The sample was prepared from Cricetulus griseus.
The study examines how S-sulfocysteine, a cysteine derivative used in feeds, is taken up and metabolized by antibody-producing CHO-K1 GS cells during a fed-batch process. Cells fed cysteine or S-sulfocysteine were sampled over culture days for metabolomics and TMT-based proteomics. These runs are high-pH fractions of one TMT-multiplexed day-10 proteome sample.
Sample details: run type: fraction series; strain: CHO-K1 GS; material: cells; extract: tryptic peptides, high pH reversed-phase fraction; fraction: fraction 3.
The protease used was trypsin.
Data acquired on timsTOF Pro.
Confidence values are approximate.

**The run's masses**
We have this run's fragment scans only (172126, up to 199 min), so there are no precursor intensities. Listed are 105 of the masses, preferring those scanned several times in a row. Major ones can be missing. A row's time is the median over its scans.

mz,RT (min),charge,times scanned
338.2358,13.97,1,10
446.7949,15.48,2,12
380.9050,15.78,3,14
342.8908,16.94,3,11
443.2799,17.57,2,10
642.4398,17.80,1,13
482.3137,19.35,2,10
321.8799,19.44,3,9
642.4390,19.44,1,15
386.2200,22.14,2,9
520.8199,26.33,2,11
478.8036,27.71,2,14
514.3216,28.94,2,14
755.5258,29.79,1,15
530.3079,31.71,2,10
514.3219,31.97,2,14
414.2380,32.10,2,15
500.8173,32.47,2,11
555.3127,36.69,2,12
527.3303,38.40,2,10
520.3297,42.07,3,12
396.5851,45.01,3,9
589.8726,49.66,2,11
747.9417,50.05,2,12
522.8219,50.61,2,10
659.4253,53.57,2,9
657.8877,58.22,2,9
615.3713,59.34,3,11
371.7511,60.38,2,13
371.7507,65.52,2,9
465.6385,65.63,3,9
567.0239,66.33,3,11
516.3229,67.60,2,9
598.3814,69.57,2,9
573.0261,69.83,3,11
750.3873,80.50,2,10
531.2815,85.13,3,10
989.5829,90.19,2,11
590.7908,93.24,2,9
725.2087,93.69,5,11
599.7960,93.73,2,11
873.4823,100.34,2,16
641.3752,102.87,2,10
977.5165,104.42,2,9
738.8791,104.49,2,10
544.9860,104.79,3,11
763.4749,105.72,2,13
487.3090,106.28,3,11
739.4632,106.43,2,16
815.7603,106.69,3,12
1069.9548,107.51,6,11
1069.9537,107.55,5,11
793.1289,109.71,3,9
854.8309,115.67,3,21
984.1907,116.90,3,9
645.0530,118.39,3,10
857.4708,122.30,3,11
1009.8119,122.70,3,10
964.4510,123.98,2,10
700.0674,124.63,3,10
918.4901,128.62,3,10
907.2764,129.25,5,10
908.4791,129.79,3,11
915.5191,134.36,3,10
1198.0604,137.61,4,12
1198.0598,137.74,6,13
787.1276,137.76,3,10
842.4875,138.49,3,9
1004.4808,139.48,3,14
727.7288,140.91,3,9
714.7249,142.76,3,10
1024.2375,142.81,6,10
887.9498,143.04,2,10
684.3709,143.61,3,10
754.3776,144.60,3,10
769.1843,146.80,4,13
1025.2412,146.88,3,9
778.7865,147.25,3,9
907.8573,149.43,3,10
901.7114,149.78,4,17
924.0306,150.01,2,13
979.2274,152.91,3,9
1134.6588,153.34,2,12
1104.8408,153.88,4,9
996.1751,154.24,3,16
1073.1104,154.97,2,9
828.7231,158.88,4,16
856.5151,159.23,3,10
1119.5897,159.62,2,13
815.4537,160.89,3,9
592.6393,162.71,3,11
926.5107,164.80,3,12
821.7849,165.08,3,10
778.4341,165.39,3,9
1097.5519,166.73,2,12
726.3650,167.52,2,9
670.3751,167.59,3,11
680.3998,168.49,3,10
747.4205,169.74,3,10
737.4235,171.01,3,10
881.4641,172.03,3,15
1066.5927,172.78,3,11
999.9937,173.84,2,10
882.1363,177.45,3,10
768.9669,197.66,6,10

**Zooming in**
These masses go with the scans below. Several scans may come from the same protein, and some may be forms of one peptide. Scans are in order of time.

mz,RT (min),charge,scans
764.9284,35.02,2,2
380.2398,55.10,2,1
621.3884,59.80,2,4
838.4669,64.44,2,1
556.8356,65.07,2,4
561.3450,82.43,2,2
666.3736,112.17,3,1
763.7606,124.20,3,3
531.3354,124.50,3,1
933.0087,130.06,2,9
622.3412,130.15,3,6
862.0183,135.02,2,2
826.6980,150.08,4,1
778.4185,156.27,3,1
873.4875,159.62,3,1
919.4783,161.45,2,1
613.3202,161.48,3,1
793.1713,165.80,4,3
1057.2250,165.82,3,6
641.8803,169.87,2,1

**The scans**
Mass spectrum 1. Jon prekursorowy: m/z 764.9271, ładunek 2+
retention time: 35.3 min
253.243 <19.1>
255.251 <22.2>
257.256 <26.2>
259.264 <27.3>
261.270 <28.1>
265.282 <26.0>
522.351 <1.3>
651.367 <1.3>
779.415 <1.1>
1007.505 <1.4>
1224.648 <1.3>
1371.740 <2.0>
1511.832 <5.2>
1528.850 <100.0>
ID: [+304.2071]-STSAQNNAK[+304.2071] 0.80
Protein: Malate dehydrogenase (Mdh2, A0A8C2MYN1), if the peptide is right
Identified fragments:
522.35: y2
651.37: b4
779.42: b5
1007.51: b7
1528.85: parent

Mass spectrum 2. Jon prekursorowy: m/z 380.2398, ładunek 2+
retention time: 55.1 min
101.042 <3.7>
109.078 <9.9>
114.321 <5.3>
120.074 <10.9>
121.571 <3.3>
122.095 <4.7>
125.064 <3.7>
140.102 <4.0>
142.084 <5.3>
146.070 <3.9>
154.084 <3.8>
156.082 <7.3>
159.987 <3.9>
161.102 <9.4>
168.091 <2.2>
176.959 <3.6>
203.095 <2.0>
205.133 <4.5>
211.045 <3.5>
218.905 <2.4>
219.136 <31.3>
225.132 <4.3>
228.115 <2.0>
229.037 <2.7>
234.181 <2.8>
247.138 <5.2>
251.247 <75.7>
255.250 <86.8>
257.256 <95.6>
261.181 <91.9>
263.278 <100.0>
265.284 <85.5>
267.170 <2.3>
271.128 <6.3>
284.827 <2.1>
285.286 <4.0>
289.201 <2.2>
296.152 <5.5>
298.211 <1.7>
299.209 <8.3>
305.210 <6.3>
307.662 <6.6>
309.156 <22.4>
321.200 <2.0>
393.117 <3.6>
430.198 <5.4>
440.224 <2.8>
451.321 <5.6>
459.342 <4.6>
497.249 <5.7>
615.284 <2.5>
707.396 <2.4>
ID: none found

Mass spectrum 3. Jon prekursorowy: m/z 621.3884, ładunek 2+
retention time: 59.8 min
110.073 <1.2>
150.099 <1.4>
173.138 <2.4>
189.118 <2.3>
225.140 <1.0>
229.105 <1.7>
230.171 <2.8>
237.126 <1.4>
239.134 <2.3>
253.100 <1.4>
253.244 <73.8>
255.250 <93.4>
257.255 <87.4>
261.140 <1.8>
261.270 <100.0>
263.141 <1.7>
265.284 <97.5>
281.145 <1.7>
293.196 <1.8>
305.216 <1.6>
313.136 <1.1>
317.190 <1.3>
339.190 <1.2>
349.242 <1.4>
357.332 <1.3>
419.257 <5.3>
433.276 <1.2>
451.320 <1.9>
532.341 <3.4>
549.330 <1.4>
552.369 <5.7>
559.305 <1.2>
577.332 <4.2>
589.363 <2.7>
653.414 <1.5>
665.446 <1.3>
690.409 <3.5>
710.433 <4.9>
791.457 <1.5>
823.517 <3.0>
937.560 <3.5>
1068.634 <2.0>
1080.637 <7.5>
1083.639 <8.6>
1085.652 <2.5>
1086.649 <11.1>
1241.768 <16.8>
ID: [+304.2071]-GAVGTTK[+304.2071] 0.90
Protein: Family with sequence similarity 135, member B (Fam135b, A0A8C2LQ15)
Identified fragments:
305.22: whole tag
433.28: b2
451.32: y1
532.34: b3
552.37: y2
589.36: b4
653.41: y3
690.41: b5
710.43: y4
791.46: b6
1241.77: parent

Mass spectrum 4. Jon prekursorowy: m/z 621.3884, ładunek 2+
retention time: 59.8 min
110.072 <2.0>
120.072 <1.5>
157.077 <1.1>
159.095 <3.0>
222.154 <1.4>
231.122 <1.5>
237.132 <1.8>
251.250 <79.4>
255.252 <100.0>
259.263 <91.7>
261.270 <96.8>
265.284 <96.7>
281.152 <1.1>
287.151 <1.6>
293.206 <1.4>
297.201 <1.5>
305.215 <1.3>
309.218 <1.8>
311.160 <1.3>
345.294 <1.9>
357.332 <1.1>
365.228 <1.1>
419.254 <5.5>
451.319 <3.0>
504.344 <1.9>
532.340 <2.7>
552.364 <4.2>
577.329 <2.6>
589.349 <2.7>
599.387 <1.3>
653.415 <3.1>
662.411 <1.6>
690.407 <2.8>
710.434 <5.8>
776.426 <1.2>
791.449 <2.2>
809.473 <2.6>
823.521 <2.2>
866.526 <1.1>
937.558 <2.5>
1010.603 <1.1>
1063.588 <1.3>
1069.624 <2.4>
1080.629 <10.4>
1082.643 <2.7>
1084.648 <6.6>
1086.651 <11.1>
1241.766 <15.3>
Same precursor as scan 3 and at about the same time. The peaks in common include that scan's b3, b5, b6, y1, y2, y3 and y4.
ID: [+304.2071]-GAVGTTK[+304.2071] 0.90
Protein: Family with sequence similarity 135, member B (Fam135b, A0A8C2LQ15)
Identified fragments:
305.22: whole tag
451.32: y1
504.34: a3
532.34: b3
552.36: y2
653.42: y3
662.41: a5
690.41: b5
710.43: y4
791.45: b6
1241.77: parent

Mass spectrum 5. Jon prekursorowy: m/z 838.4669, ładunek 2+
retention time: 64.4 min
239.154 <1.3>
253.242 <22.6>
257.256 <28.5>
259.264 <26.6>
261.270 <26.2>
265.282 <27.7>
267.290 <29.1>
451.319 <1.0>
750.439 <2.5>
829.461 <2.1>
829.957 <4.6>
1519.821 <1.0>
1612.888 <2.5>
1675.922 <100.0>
ID: [+304.2071]-FSTSAQNNAK[+304.2071] 0.60
Protein: Malate dehydrogenase (Mdh2, A0A8C2MYN1), if the peptide is right
Identified fragments:
451.32: y1
750.44: y4
829.46: parent-H2O²⁺
829.96: parent-NH3²⁺
1675.92: parent

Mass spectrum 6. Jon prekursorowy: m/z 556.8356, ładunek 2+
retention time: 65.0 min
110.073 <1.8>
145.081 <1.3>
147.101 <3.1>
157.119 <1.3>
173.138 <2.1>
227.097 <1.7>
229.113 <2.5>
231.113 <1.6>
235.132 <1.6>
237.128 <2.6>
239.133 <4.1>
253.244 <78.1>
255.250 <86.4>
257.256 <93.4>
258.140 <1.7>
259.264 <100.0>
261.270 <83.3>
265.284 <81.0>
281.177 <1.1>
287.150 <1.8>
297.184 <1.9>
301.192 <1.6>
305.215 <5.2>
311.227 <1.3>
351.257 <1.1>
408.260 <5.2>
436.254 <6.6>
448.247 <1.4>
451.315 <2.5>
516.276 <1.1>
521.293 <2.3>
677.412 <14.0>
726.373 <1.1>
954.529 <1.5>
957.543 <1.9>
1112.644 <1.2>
ID: none found

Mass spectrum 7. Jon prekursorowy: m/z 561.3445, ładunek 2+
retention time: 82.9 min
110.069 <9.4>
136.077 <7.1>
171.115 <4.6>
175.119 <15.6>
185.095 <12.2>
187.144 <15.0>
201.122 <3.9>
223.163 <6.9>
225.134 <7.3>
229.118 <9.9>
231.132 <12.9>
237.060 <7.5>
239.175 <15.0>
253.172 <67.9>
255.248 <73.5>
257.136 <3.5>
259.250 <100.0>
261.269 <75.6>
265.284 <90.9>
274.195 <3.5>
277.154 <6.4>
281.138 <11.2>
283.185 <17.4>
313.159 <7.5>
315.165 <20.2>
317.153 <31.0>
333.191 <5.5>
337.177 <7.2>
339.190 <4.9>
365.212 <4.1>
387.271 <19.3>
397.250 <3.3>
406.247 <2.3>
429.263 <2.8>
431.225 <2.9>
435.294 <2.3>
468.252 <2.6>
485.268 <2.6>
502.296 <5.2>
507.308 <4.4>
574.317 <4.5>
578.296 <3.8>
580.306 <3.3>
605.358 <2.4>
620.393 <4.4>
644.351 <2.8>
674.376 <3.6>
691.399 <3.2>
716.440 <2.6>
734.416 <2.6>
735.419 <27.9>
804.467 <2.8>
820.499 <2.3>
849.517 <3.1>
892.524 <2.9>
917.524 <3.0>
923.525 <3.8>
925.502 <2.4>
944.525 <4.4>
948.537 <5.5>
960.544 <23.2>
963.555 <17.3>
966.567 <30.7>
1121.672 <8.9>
ID: [+304.2071]-TTLDIVR 0.65
Protein: Malate dehydrogenase (Mdh2, A0A8C2MYN1), if the peptide is right
Identified fragments:
175.12: y1
387.27: y3
485.27: y4-NH3
502.30: y4
507.31: b2
620.39: b3
735.42: b4

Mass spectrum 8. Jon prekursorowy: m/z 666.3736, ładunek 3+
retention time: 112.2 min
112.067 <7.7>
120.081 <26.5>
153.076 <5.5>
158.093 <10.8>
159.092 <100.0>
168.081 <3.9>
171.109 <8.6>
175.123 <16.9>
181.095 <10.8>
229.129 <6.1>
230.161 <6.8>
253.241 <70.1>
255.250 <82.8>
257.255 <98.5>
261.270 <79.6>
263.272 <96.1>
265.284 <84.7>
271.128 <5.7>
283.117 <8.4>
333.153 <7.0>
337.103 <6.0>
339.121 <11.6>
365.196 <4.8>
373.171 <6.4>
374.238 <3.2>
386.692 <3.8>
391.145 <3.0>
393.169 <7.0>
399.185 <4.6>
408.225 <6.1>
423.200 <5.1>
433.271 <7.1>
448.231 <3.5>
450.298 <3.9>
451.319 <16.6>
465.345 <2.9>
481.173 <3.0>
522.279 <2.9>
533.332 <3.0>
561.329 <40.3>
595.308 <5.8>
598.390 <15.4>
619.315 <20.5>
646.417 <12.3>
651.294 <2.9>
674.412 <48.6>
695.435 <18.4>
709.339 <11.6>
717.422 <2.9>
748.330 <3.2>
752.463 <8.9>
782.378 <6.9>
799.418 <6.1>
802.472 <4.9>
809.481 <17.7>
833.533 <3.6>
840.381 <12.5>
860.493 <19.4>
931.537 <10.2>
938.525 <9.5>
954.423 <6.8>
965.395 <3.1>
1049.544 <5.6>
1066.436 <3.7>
ID: [+304.2071]-QQIWAQEGGPFK[+304.2071] 0.99
Protein: Large ribosomal subunit protein bL32m (Mrpl32, A0A8C2MA28)
Identified fragments:
120.08: imm. F
159.09: imm. W
433.27: b1
451.32: y1
533.33: a2
561.33: b2
598.39: y2
646.42: a3
674.41: b3
695.44: y3
752.46: y4
809.48: y5
860.49: b4
931.54: b5
938.53: y6
1049.54: y7-NH3

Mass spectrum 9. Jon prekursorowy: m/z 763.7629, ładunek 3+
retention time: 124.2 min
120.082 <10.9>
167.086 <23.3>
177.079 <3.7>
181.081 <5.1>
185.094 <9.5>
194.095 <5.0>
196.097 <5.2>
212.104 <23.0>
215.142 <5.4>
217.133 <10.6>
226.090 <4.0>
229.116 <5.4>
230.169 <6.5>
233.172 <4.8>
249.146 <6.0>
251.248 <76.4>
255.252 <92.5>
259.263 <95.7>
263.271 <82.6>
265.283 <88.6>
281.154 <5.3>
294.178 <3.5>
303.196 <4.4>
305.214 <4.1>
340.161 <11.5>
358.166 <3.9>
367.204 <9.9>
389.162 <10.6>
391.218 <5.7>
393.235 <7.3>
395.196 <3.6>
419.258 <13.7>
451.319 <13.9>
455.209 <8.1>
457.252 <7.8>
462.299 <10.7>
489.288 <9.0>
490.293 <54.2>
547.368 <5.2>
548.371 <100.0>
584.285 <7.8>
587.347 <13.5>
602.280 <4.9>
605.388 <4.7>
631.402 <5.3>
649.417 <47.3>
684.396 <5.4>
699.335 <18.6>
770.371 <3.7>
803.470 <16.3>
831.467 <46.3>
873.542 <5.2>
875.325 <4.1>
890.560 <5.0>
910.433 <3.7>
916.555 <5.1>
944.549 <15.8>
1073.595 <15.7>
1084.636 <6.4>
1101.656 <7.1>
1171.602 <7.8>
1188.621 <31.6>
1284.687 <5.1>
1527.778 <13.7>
ID: [+304.2071]-NAPPFLEDPNQLTPK[+304.2071] 0.99
Protein: Mitochondrial import inner membrane translocase subunit Tim17-B isoform X1 (Timm17b, A0A9J7GN11)
Identified fragments:
120.08: imm. F
305.21: whole tag
340.16: int PNQ
419.26: b1
451.32: y1
455.21: int LEDP
462.30: a2
490.29: b2
548.37: y2
587.35: b3
602.28: int PFLED
631.40: y3-H2O
649.42: y3
684.40: b4
699.34: int PPFLED
803.47: a5
831.47: b5
873.54: y5-NH3
890.56: y5
916.56: a6
944.55: b6
1073.60: b7
1084.64: y7-NH3
1101.66: y7
1171.60: b8-NH3
1188.62: b8
1527.78: b11

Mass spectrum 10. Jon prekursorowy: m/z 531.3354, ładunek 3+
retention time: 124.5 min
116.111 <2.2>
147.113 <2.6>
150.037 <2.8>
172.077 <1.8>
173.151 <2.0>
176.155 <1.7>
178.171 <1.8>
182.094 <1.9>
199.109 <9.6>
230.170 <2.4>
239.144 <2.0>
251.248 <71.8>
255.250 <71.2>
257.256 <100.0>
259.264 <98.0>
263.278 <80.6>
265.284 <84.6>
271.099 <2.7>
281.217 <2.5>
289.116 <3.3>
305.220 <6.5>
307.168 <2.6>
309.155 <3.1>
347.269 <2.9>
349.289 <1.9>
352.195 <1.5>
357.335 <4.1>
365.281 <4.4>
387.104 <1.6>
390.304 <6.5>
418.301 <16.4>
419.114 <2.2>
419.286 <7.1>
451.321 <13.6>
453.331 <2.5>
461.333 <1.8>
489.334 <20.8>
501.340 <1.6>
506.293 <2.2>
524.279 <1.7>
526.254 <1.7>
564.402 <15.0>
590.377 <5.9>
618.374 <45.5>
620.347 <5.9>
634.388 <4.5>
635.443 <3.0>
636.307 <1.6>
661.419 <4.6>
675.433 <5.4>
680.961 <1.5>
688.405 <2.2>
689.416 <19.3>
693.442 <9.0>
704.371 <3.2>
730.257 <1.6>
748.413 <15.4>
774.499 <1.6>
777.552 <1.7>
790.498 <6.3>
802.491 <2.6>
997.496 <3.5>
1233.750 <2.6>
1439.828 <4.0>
ID: [+304.2071]-IAEAIPELK[+304.2071] 0.99
Protein: Malate dehydrogenase (Mdh2, A0A8C2MYN1)
Identified fragments:
390.30: a1
418.30: b1
451.32: y1
461.33: a2
489.33: b2
564.40: y2
590.38: a3
618.37: b3
661.42: a4
675.43: y3-H2O
689.42: b4
693.44: y3
774.50: a5
790.50: y4
802.49: b5

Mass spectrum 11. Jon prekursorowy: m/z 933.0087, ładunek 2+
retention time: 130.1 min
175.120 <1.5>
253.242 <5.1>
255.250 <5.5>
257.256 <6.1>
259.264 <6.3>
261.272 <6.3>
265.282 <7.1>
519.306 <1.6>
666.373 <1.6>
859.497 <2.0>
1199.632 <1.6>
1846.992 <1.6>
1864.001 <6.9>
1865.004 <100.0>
ID: [+304.2071]-VDFPQDQLTALTGR 0.90
Protein: Malate dehydrogenase (Mdh2, A0A8C2MYN1)
Identified fragments:
175.12: y1
519.31: b2
666.37: b3
859.50: y8
1199.63: y11
1865.00: parent

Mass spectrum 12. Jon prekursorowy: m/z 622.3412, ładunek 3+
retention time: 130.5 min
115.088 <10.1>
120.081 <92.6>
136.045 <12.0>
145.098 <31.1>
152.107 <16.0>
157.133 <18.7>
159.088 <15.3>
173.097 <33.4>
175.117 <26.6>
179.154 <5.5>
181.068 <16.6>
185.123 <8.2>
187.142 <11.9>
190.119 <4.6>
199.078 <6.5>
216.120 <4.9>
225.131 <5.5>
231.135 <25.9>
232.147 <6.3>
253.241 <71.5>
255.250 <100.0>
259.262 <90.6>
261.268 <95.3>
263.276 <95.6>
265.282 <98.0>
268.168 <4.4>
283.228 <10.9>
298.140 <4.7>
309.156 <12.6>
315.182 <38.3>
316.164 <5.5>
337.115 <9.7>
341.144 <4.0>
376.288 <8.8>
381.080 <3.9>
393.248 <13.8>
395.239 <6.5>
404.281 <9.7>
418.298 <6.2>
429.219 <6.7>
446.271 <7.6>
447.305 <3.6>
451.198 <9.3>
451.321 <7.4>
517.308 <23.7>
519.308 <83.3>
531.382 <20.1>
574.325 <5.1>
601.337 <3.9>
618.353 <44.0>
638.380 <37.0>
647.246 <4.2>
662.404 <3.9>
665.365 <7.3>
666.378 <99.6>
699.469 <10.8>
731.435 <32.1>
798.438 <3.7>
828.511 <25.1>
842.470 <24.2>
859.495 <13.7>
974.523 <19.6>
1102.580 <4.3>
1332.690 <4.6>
The same neutral mass as scan 11, in a different charge state and at about the same time. Shared peaks include that scan's b2, b3, y1 and y8.
ID: [+304.2071]-VDFPQDQLTALTGR 0.99
Protein: Malate dehydrogenase (Mdh2, A0A8C2MYN1)
Identified fragments:
120.08: imm. F
175.12: y1
316.16: y3-NH3
341.14: int PQD
376.29: a1
404.28: b1
446.27: y4
517.31: y5
519.31: b2
618.35: y6
638.38: a3
666.38: b3
731.44: y7
842.47: y8-NH3
859.50: y8
974.52: y9
1102.58: y10

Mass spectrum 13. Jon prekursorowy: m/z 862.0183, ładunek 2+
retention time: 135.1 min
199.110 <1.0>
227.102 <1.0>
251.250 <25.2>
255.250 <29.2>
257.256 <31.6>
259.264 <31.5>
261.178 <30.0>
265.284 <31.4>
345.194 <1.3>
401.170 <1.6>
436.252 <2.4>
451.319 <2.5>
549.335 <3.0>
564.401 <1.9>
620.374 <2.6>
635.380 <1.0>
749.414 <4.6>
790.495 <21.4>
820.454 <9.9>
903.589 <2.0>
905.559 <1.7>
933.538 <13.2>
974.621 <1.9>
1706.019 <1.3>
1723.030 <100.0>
Against scan 10, this peptide measures about 131.04 Da heavier. Shared peaks include scan 10's y1, y2 and y4. Shifted by that mass: scan 10's b1 to 549.34 (b2 here), b2 to 620.37 (b3 here), b3 to 749.41 (b4 here), b4 to 820.45 (b5 here), b5 to 933.54 (b6 here).
ID: [+304.2071]-MIAEAIPELK[+304.2071] 0.99
Protein: Malate dehydrogenase (Mdh2, A0A8C2MYN1)
Identified fragments:
436.25: b1
451.32: y1
549.34: b2
564.40: y2
620.37: b3
635.38: y9-H2O²⁺
749.41: b4
790.50: y4
820.45: b5
903.59: y5
933.54: b6
974.62: y6
1723.03: parent

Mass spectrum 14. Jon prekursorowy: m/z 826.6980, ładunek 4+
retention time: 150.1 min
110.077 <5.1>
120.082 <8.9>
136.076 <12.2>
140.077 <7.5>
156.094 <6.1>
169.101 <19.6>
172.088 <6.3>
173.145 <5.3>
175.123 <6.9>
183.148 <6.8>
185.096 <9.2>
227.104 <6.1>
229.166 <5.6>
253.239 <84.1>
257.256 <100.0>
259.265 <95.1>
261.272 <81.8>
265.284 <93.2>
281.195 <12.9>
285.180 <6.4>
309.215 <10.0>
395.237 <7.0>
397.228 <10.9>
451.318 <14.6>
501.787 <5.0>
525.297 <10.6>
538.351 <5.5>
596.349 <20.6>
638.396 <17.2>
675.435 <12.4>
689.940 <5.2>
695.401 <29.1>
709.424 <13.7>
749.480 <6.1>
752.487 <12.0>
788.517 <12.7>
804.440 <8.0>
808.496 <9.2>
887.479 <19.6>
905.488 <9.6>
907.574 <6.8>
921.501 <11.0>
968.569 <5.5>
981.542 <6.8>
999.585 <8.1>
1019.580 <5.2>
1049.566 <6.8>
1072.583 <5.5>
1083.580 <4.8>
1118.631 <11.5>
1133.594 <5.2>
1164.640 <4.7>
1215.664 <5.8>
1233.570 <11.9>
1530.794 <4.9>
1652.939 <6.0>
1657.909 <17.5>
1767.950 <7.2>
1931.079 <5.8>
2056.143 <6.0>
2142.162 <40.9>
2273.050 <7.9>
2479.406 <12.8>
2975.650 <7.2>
ID: [+304.2071]-GYLGPEQLPDCLK[+304.2071]GCDVVVIPAGVPR 0.90
Protein: Malate dehydrogenase (Mdh2, A0A8C2MYN1)
Identified fragments:
136.08: imm. Y
525.30: b2
596.35: y6
638.40: b3
695.40: b4
709.42: y7
808.50: y8
907.57: y9
921.50: b6
981.54: y25³⁺
1049.57: b7
1083.58: b15-NH3²⁺
2142.16: y18

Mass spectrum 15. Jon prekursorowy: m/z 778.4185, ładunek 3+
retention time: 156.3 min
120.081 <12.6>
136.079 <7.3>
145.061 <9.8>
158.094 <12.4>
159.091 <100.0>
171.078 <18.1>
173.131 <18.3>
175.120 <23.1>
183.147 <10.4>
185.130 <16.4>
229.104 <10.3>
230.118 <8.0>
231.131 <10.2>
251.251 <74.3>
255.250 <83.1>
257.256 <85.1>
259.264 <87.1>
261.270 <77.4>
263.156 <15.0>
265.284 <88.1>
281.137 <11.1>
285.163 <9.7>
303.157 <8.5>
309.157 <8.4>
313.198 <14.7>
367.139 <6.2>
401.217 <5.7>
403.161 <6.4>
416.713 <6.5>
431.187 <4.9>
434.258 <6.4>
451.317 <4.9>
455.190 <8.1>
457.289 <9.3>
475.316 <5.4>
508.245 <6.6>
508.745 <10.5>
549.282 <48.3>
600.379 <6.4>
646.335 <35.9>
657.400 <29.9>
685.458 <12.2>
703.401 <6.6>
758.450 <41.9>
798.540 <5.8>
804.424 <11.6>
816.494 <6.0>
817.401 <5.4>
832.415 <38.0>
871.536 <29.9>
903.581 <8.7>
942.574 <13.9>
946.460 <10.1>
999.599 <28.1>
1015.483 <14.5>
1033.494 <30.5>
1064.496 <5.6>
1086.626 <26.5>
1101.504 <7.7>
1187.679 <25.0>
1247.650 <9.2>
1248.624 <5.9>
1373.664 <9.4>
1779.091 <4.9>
ID: [+304.2071]-EDPWNSITSGALTGAVLAAR 0.99
Protein: Mitochondrial import inner membrane translocase subunit Tim17-B isoform X1 (Timm17b, A0A9J7GN11)
Identified fragments:
158.09: y1-NH3
159.09: imm. W
175.12: y1
434.26: b1
549.28: b2
600.38: y6
646.34: b3
657.40: y7
758.45: y8
804.42: a4
832.42: b4
871.54: y9
942.57: y10
946.46: b5
999.60: y11
1015.48: b6-H2O
1033.49: b6
1086.63: y12
1187.68: y13
1373.66: b10-H2O
Likely co-fragmented peptide: [+304.2071]-IGPILDNSTLQSEVK[+304.2071]PILEK[+304.2071], 4+, precursor 777.47. Ions: y1 451.32, b4 685.46, b5 798.54, y5 903.58, y10 1779.09

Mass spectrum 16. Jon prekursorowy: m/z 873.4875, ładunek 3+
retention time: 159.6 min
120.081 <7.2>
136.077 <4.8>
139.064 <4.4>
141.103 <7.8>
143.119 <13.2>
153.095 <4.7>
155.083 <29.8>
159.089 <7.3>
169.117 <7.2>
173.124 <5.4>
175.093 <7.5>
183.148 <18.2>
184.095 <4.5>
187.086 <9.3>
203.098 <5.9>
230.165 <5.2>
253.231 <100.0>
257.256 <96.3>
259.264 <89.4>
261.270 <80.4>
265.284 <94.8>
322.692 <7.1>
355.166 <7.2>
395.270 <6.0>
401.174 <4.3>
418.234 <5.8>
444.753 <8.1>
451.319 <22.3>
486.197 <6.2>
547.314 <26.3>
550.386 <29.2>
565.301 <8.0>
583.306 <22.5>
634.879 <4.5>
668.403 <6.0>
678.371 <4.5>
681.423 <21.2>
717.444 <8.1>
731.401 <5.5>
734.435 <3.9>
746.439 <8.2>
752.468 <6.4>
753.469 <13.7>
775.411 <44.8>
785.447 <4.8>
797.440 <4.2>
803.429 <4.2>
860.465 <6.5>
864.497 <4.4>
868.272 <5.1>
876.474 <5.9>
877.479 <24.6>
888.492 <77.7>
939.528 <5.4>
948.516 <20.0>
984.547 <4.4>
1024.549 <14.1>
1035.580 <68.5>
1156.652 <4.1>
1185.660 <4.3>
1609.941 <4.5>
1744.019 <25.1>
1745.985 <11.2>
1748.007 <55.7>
ID: [+304.2071]-NQPMLPIGLSDIPGEAMVK[+304.2071] 0.90
Protein: Casein kinase II subunit beta (Csnk2b, G3HZG2)
Identified fragments:
451.32: y1
486.20: int PGEAM
547.31: b2
550.39: y2
583.31: int PIGLSD
681.42: y3
752.47: y4
775.41: b4
888.49: b5
1035.58: y7

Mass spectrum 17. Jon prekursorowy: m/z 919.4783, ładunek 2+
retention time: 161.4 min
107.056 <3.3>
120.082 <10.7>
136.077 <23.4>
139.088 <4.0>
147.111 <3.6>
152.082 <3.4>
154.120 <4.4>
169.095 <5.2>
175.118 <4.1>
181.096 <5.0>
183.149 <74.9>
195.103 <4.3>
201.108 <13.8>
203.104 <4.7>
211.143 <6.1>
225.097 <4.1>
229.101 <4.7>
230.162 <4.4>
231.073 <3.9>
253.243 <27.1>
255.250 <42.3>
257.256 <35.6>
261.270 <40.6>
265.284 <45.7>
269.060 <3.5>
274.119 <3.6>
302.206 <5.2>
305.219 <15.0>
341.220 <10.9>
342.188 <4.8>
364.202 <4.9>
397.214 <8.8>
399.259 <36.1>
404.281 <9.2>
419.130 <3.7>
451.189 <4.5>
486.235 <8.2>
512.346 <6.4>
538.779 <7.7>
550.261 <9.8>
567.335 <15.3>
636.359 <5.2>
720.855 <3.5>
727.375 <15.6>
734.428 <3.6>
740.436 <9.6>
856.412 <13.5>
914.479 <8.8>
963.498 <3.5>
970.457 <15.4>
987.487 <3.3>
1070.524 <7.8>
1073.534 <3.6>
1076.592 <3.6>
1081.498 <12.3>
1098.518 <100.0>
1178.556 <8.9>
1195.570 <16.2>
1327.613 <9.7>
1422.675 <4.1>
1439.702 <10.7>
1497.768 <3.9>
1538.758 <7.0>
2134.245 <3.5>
ID: [+304.2071]-VYC[+57.0215]ENQPMLPIGL 0.99
Protein: Casein kinase II subunit beta (Csnk2b, G3HZG2)
Identified fragments:
136.08: imm. Y
302.21: y3
399.26: y4
404.28: b1
512.35: y5
727.38: b3
740.44: y7
856.41: b4
970.46: b5
1070.52: a6
1081.50: b6-NH3
1098.52: b6
1178.56: b7-NH3
1195.57: b7
1422.68: b9-NH3
1439.70: b9

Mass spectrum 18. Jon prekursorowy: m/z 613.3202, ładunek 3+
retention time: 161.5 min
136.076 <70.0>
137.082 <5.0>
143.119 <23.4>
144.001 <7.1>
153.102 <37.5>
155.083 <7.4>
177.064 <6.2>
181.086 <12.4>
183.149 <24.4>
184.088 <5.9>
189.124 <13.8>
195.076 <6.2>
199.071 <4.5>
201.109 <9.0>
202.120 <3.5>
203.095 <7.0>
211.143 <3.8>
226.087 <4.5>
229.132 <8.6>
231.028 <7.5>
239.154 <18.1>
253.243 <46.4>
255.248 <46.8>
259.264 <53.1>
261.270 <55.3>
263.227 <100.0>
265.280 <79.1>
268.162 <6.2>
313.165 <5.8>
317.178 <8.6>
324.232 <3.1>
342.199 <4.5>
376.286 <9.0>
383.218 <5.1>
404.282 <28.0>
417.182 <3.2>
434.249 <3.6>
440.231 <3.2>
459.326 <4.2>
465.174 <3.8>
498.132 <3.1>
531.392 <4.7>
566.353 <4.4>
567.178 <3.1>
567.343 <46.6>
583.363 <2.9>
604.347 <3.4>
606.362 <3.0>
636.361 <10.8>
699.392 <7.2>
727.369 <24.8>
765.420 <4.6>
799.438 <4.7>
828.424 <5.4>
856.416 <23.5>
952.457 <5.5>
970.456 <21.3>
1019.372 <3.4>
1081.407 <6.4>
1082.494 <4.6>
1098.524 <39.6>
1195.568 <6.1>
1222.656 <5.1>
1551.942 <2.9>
The same neutral mass as scan 17, in a different charge state and at about the same time. The peaks in common include scan 17's b1, b3, b4, b5, b6 and b7.
ID: [+304.2071]-VYC[+57.0215]ENQPMLPIGL 0.99
Protein: Casein kinase II subunit beta (Csnk2b, G3HZG2)
Identified fragments:
136.08: imm. Y
189.12: y2
268.16: int PIG
376.29: a1
404.28: b1
567.34: b2
727.37: b3
828.42: a4
856.42: b4
952.46: b5-H2O
970.46: b5
1098.52: b6
1195.57: b7

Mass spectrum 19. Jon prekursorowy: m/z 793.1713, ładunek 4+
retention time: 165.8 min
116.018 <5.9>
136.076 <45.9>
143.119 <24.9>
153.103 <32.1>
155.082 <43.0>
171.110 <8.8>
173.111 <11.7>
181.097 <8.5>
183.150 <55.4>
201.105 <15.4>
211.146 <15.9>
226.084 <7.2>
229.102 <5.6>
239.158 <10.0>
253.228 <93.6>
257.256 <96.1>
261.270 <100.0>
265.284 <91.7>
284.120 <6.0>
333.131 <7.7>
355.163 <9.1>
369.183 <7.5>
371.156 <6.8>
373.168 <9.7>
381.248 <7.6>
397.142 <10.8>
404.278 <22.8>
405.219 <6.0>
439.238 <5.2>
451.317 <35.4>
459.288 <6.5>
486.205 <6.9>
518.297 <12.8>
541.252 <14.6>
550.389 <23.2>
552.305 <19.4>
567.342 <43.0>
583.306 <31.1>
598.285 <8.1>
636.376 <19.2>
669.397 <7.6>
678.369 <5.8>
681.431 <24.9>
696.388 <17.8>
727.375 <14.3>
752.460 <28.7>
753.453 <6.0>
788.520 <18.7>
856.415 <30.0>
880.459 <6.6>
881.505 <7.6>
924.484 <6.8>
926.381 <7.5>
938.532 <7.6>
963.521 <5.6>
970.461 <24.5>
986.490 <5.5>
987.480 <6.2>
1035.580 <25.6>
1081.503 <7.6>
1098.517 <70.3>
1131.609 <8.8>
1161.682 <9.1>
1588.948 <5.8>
Relative to scan 16, this peptide measures about 551.22 Da heavier. Recurring here: scan 16's y1, y2, y3, y4 and y7. Moved by the same mass: that scan's b2 to 1098.52 (b6 here).
ID: [+304.2071]-VYC[+57.0215]ENQPMLPIGLSDIPGEAMVK[+304.2071] 0.99
Protein: Casein kinase II subunit beta (Csnk2b, G3HZG2)
Identified fragments:
136.08: imm. Y
355.16: int PGEA
373.17: int GLSD
381.25: int LPIG
404.28: b1
439.24: int PMLP
451.32: y1
518.30: y7²⁺
550.39: y2
567.34: b2
583.31: int PIGLSD
681.43: y3
727.38: b3
752.46: y4
856.42: b4
881.51: y5
938.53: y6
970.46: b5
1035.58: y7
1081.50: b6-NH3
1098.52: b6

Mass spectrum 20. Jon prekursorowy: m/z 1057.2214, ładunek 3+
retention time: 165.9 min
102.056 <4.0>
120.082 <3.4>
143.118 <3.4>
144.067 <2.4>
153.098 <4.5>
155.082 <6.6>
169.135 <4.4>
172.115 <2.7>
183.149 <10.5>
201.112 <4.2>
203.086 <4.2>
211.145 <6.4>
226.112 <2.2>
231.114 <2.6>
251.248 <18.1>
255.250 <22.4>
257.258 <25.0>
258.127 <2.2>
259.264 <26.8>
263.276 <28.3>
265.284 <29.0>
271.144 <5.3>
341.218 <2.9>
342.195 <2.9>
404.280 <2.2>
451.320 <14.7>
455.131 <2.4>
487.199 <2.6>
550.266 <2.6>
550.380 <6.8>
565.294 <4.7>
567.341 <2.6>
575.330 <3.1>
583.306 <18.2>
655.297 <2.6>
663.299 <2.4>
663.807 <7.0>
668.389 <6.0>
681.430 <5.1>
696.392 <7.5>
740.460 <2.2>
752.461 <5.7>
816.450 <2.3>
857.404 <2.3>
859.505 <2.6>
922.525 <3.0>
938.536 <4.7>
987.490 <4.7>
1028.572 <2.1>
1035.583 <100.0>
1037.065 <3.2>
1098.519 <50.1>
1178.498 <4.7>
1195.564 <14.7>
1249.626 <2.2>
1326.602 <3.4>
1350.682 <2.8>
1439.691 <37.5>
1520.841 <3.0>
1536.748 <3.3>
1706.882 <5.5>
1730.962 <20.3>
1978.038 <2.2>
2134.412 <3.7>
The same neutral mass as scan 19, at another charge and at about the same time. Recurring here: scan 19's b2, b6, y1, y2, y3, y4, y6 and y7.
ID: [+304.2071]-VYC[+57.0215]ENQPMLPIGLSDIPGEAMVK[+304.2071] 0.98
Protein: Casein kinase II subunit beta (Csnk2b, G3HZG2)
Identified fragments:
102.06: imm. E
155.08: int PG
183.15: int LP-CO
203.09: int AM
211.15: int LP
231.11: int MV
341.22: y3²⁺
404.28: b1
451.32: y1
550.38: y2
567.34: b2
583.31: int PIGLSD
681.43: y3
752.46: y4
922.53: y15²⁺
938.54: y6
1035.58: y7
1098.52: b6
1195.56: b7
1326.60: b8
1439.69: b9
1520.84: y12
1536.75: b10
1706.88: b12
1730.96: y14

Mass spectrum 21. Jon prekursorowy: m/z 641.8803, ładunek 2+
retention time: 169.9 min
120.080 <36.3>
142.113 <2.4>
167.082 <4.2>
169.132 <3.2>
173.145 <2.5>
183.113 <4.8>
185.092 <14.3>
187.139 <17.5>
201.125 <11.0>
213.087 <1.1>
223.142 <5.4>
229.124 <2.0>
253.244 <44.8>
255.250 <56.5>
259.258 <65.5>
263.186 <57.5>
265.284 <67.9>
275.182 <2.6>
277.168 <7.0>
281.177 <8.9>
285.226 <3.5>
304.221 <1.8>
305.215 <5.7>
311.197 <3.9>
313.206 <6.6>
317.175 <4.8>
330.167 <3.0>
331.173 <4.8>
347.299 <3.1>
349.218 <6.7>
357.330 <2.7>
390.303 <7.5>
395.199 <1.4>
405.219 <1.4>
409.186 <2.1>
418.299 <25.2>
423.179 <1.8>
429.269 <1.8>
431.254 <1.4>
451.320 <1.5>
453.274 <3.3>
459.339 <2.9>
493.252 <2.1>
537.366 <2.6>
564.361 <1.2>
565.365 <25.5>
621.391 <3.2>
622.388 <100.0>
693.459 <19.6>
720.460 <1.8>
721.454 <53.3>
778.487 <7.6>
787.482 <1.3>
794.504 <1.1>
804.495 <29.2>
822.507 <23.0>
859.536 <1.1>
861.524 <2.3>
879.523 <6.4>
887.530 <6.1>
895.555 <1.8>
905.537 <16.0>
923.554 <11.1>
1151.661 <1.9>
ID: [+304.2071]-IFGVTTLDI 0.99
Protein: Malate dehydrogenase (Mdh2, A0A8C2MYN1)
Identified fragments:
120.08: imm. F
305.22: whole tag
330.17: int TLD
390.30: a1
418.30: b1
537.37: a2
565.37: b2
622.39: b3
693.46: a4
721.45: b4
794.50: a5
804.50: b5-H2O
822.51: b5
895.56: a6
905.54: b6-H2O
923.55: b6
1151.66: b8

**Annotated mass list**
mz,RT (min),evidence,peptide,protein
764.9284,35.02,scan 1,[+304.2071]-STSAQNNAK[+304.2071] (uncertain),"Mdh2, if the peptide is right"
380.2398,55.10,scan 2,unassigned,-
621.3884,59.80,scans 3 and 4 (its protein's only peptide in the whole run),[+304.2071]-GAVGTTK[+304.2071],Fam135b (rests on one peptide)
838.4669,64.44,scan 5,[+304.2071]-FSTSAQNNAK[+304.2071] (uncertain),"Mdh2, if the peptide is right"
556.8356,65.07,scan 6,unassigned,-
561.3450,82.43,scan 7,[+304.2071]-TTLDIVR (uncertain),"Mdh2, if the peptide is right"
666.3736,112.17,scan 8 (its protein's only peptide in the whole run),[+304.2071]-QQIWAQEGGPFK[+304.2071],Mrpl32 (rests on one peptide)
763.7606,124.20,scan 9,[+304.2071]-NAPPFLEDPNQLTPK[+304.2071],Timm17b
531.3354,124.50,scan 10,[+304.2071]-IAEAIPELK[+304.2071],Mdh2
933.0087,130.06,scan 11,[+304.2071]-VDFPQDQLTALTGR,Mdh2
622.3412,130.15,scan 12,[+304.2071]-VDFPQDQLTALTGR,Mdh2
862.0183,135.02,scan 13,[+304.2071]-MIAEAIPELK[+304.2071],Mdh2
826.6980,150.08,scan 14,[+304.2071]-GYLGPEQLPDCLK[+304.2071]GCDVVVIPAGVPR,Mdh2
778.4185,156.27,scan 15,[+304.2071]-EDPWNSITSGALTGAVLAAR,Timm17b
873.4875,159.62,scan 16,[+304.2071]-NQPMLPIGLSDIPGEAMVK[+304.2071],Csnk2b
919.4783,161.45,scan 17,[+304.2071]-VYC[+57.0215]ENQPMLPIGL,Csnk2b
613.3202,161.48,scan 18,[+304.2071]-VYC[+57.0215]ENQPMLPIGL,Csnk2b
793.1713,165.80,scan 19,[+304.2071]-VYC[+57.0215]ENQPMLPIGLSDIPGEAMVK[+304.2071],Csnk2b
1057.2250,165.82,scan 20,[+304.2071]-VYC[+57.0215]ENQPMLPIGLSDIPGEAMVK[+304.2071],Csnk2b
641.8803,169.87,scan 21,[+304.2071]-IFGVTTLDI,Mdh2

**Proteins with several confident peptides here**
- Scans 9 and 15: 2 peptides of Mitochondrial import inner membrane translocase subunit Tim17-B isoform X1 (Timm17b, A0A9J7GN11). These scans cover residues 114-133 and 170-184 of its 199 residues.
- Scans 10, 11, 12, 13, 14 and 21: 5 peptides of Malate dehydrogenase (Mdh2, A0A8C2MYN1). These scans cover residues 79-104, 166-174, 216-229 and 315-324 of its 338 residues. Scans 1, 5 and 7 may belong here too.
- Scans 16, 17, 18, 19 and 20: 3 peptides of Casein kinase II subunit beta (Csnk2b, G3HZG2). These scans cover residues 112-134 of its 215 residues.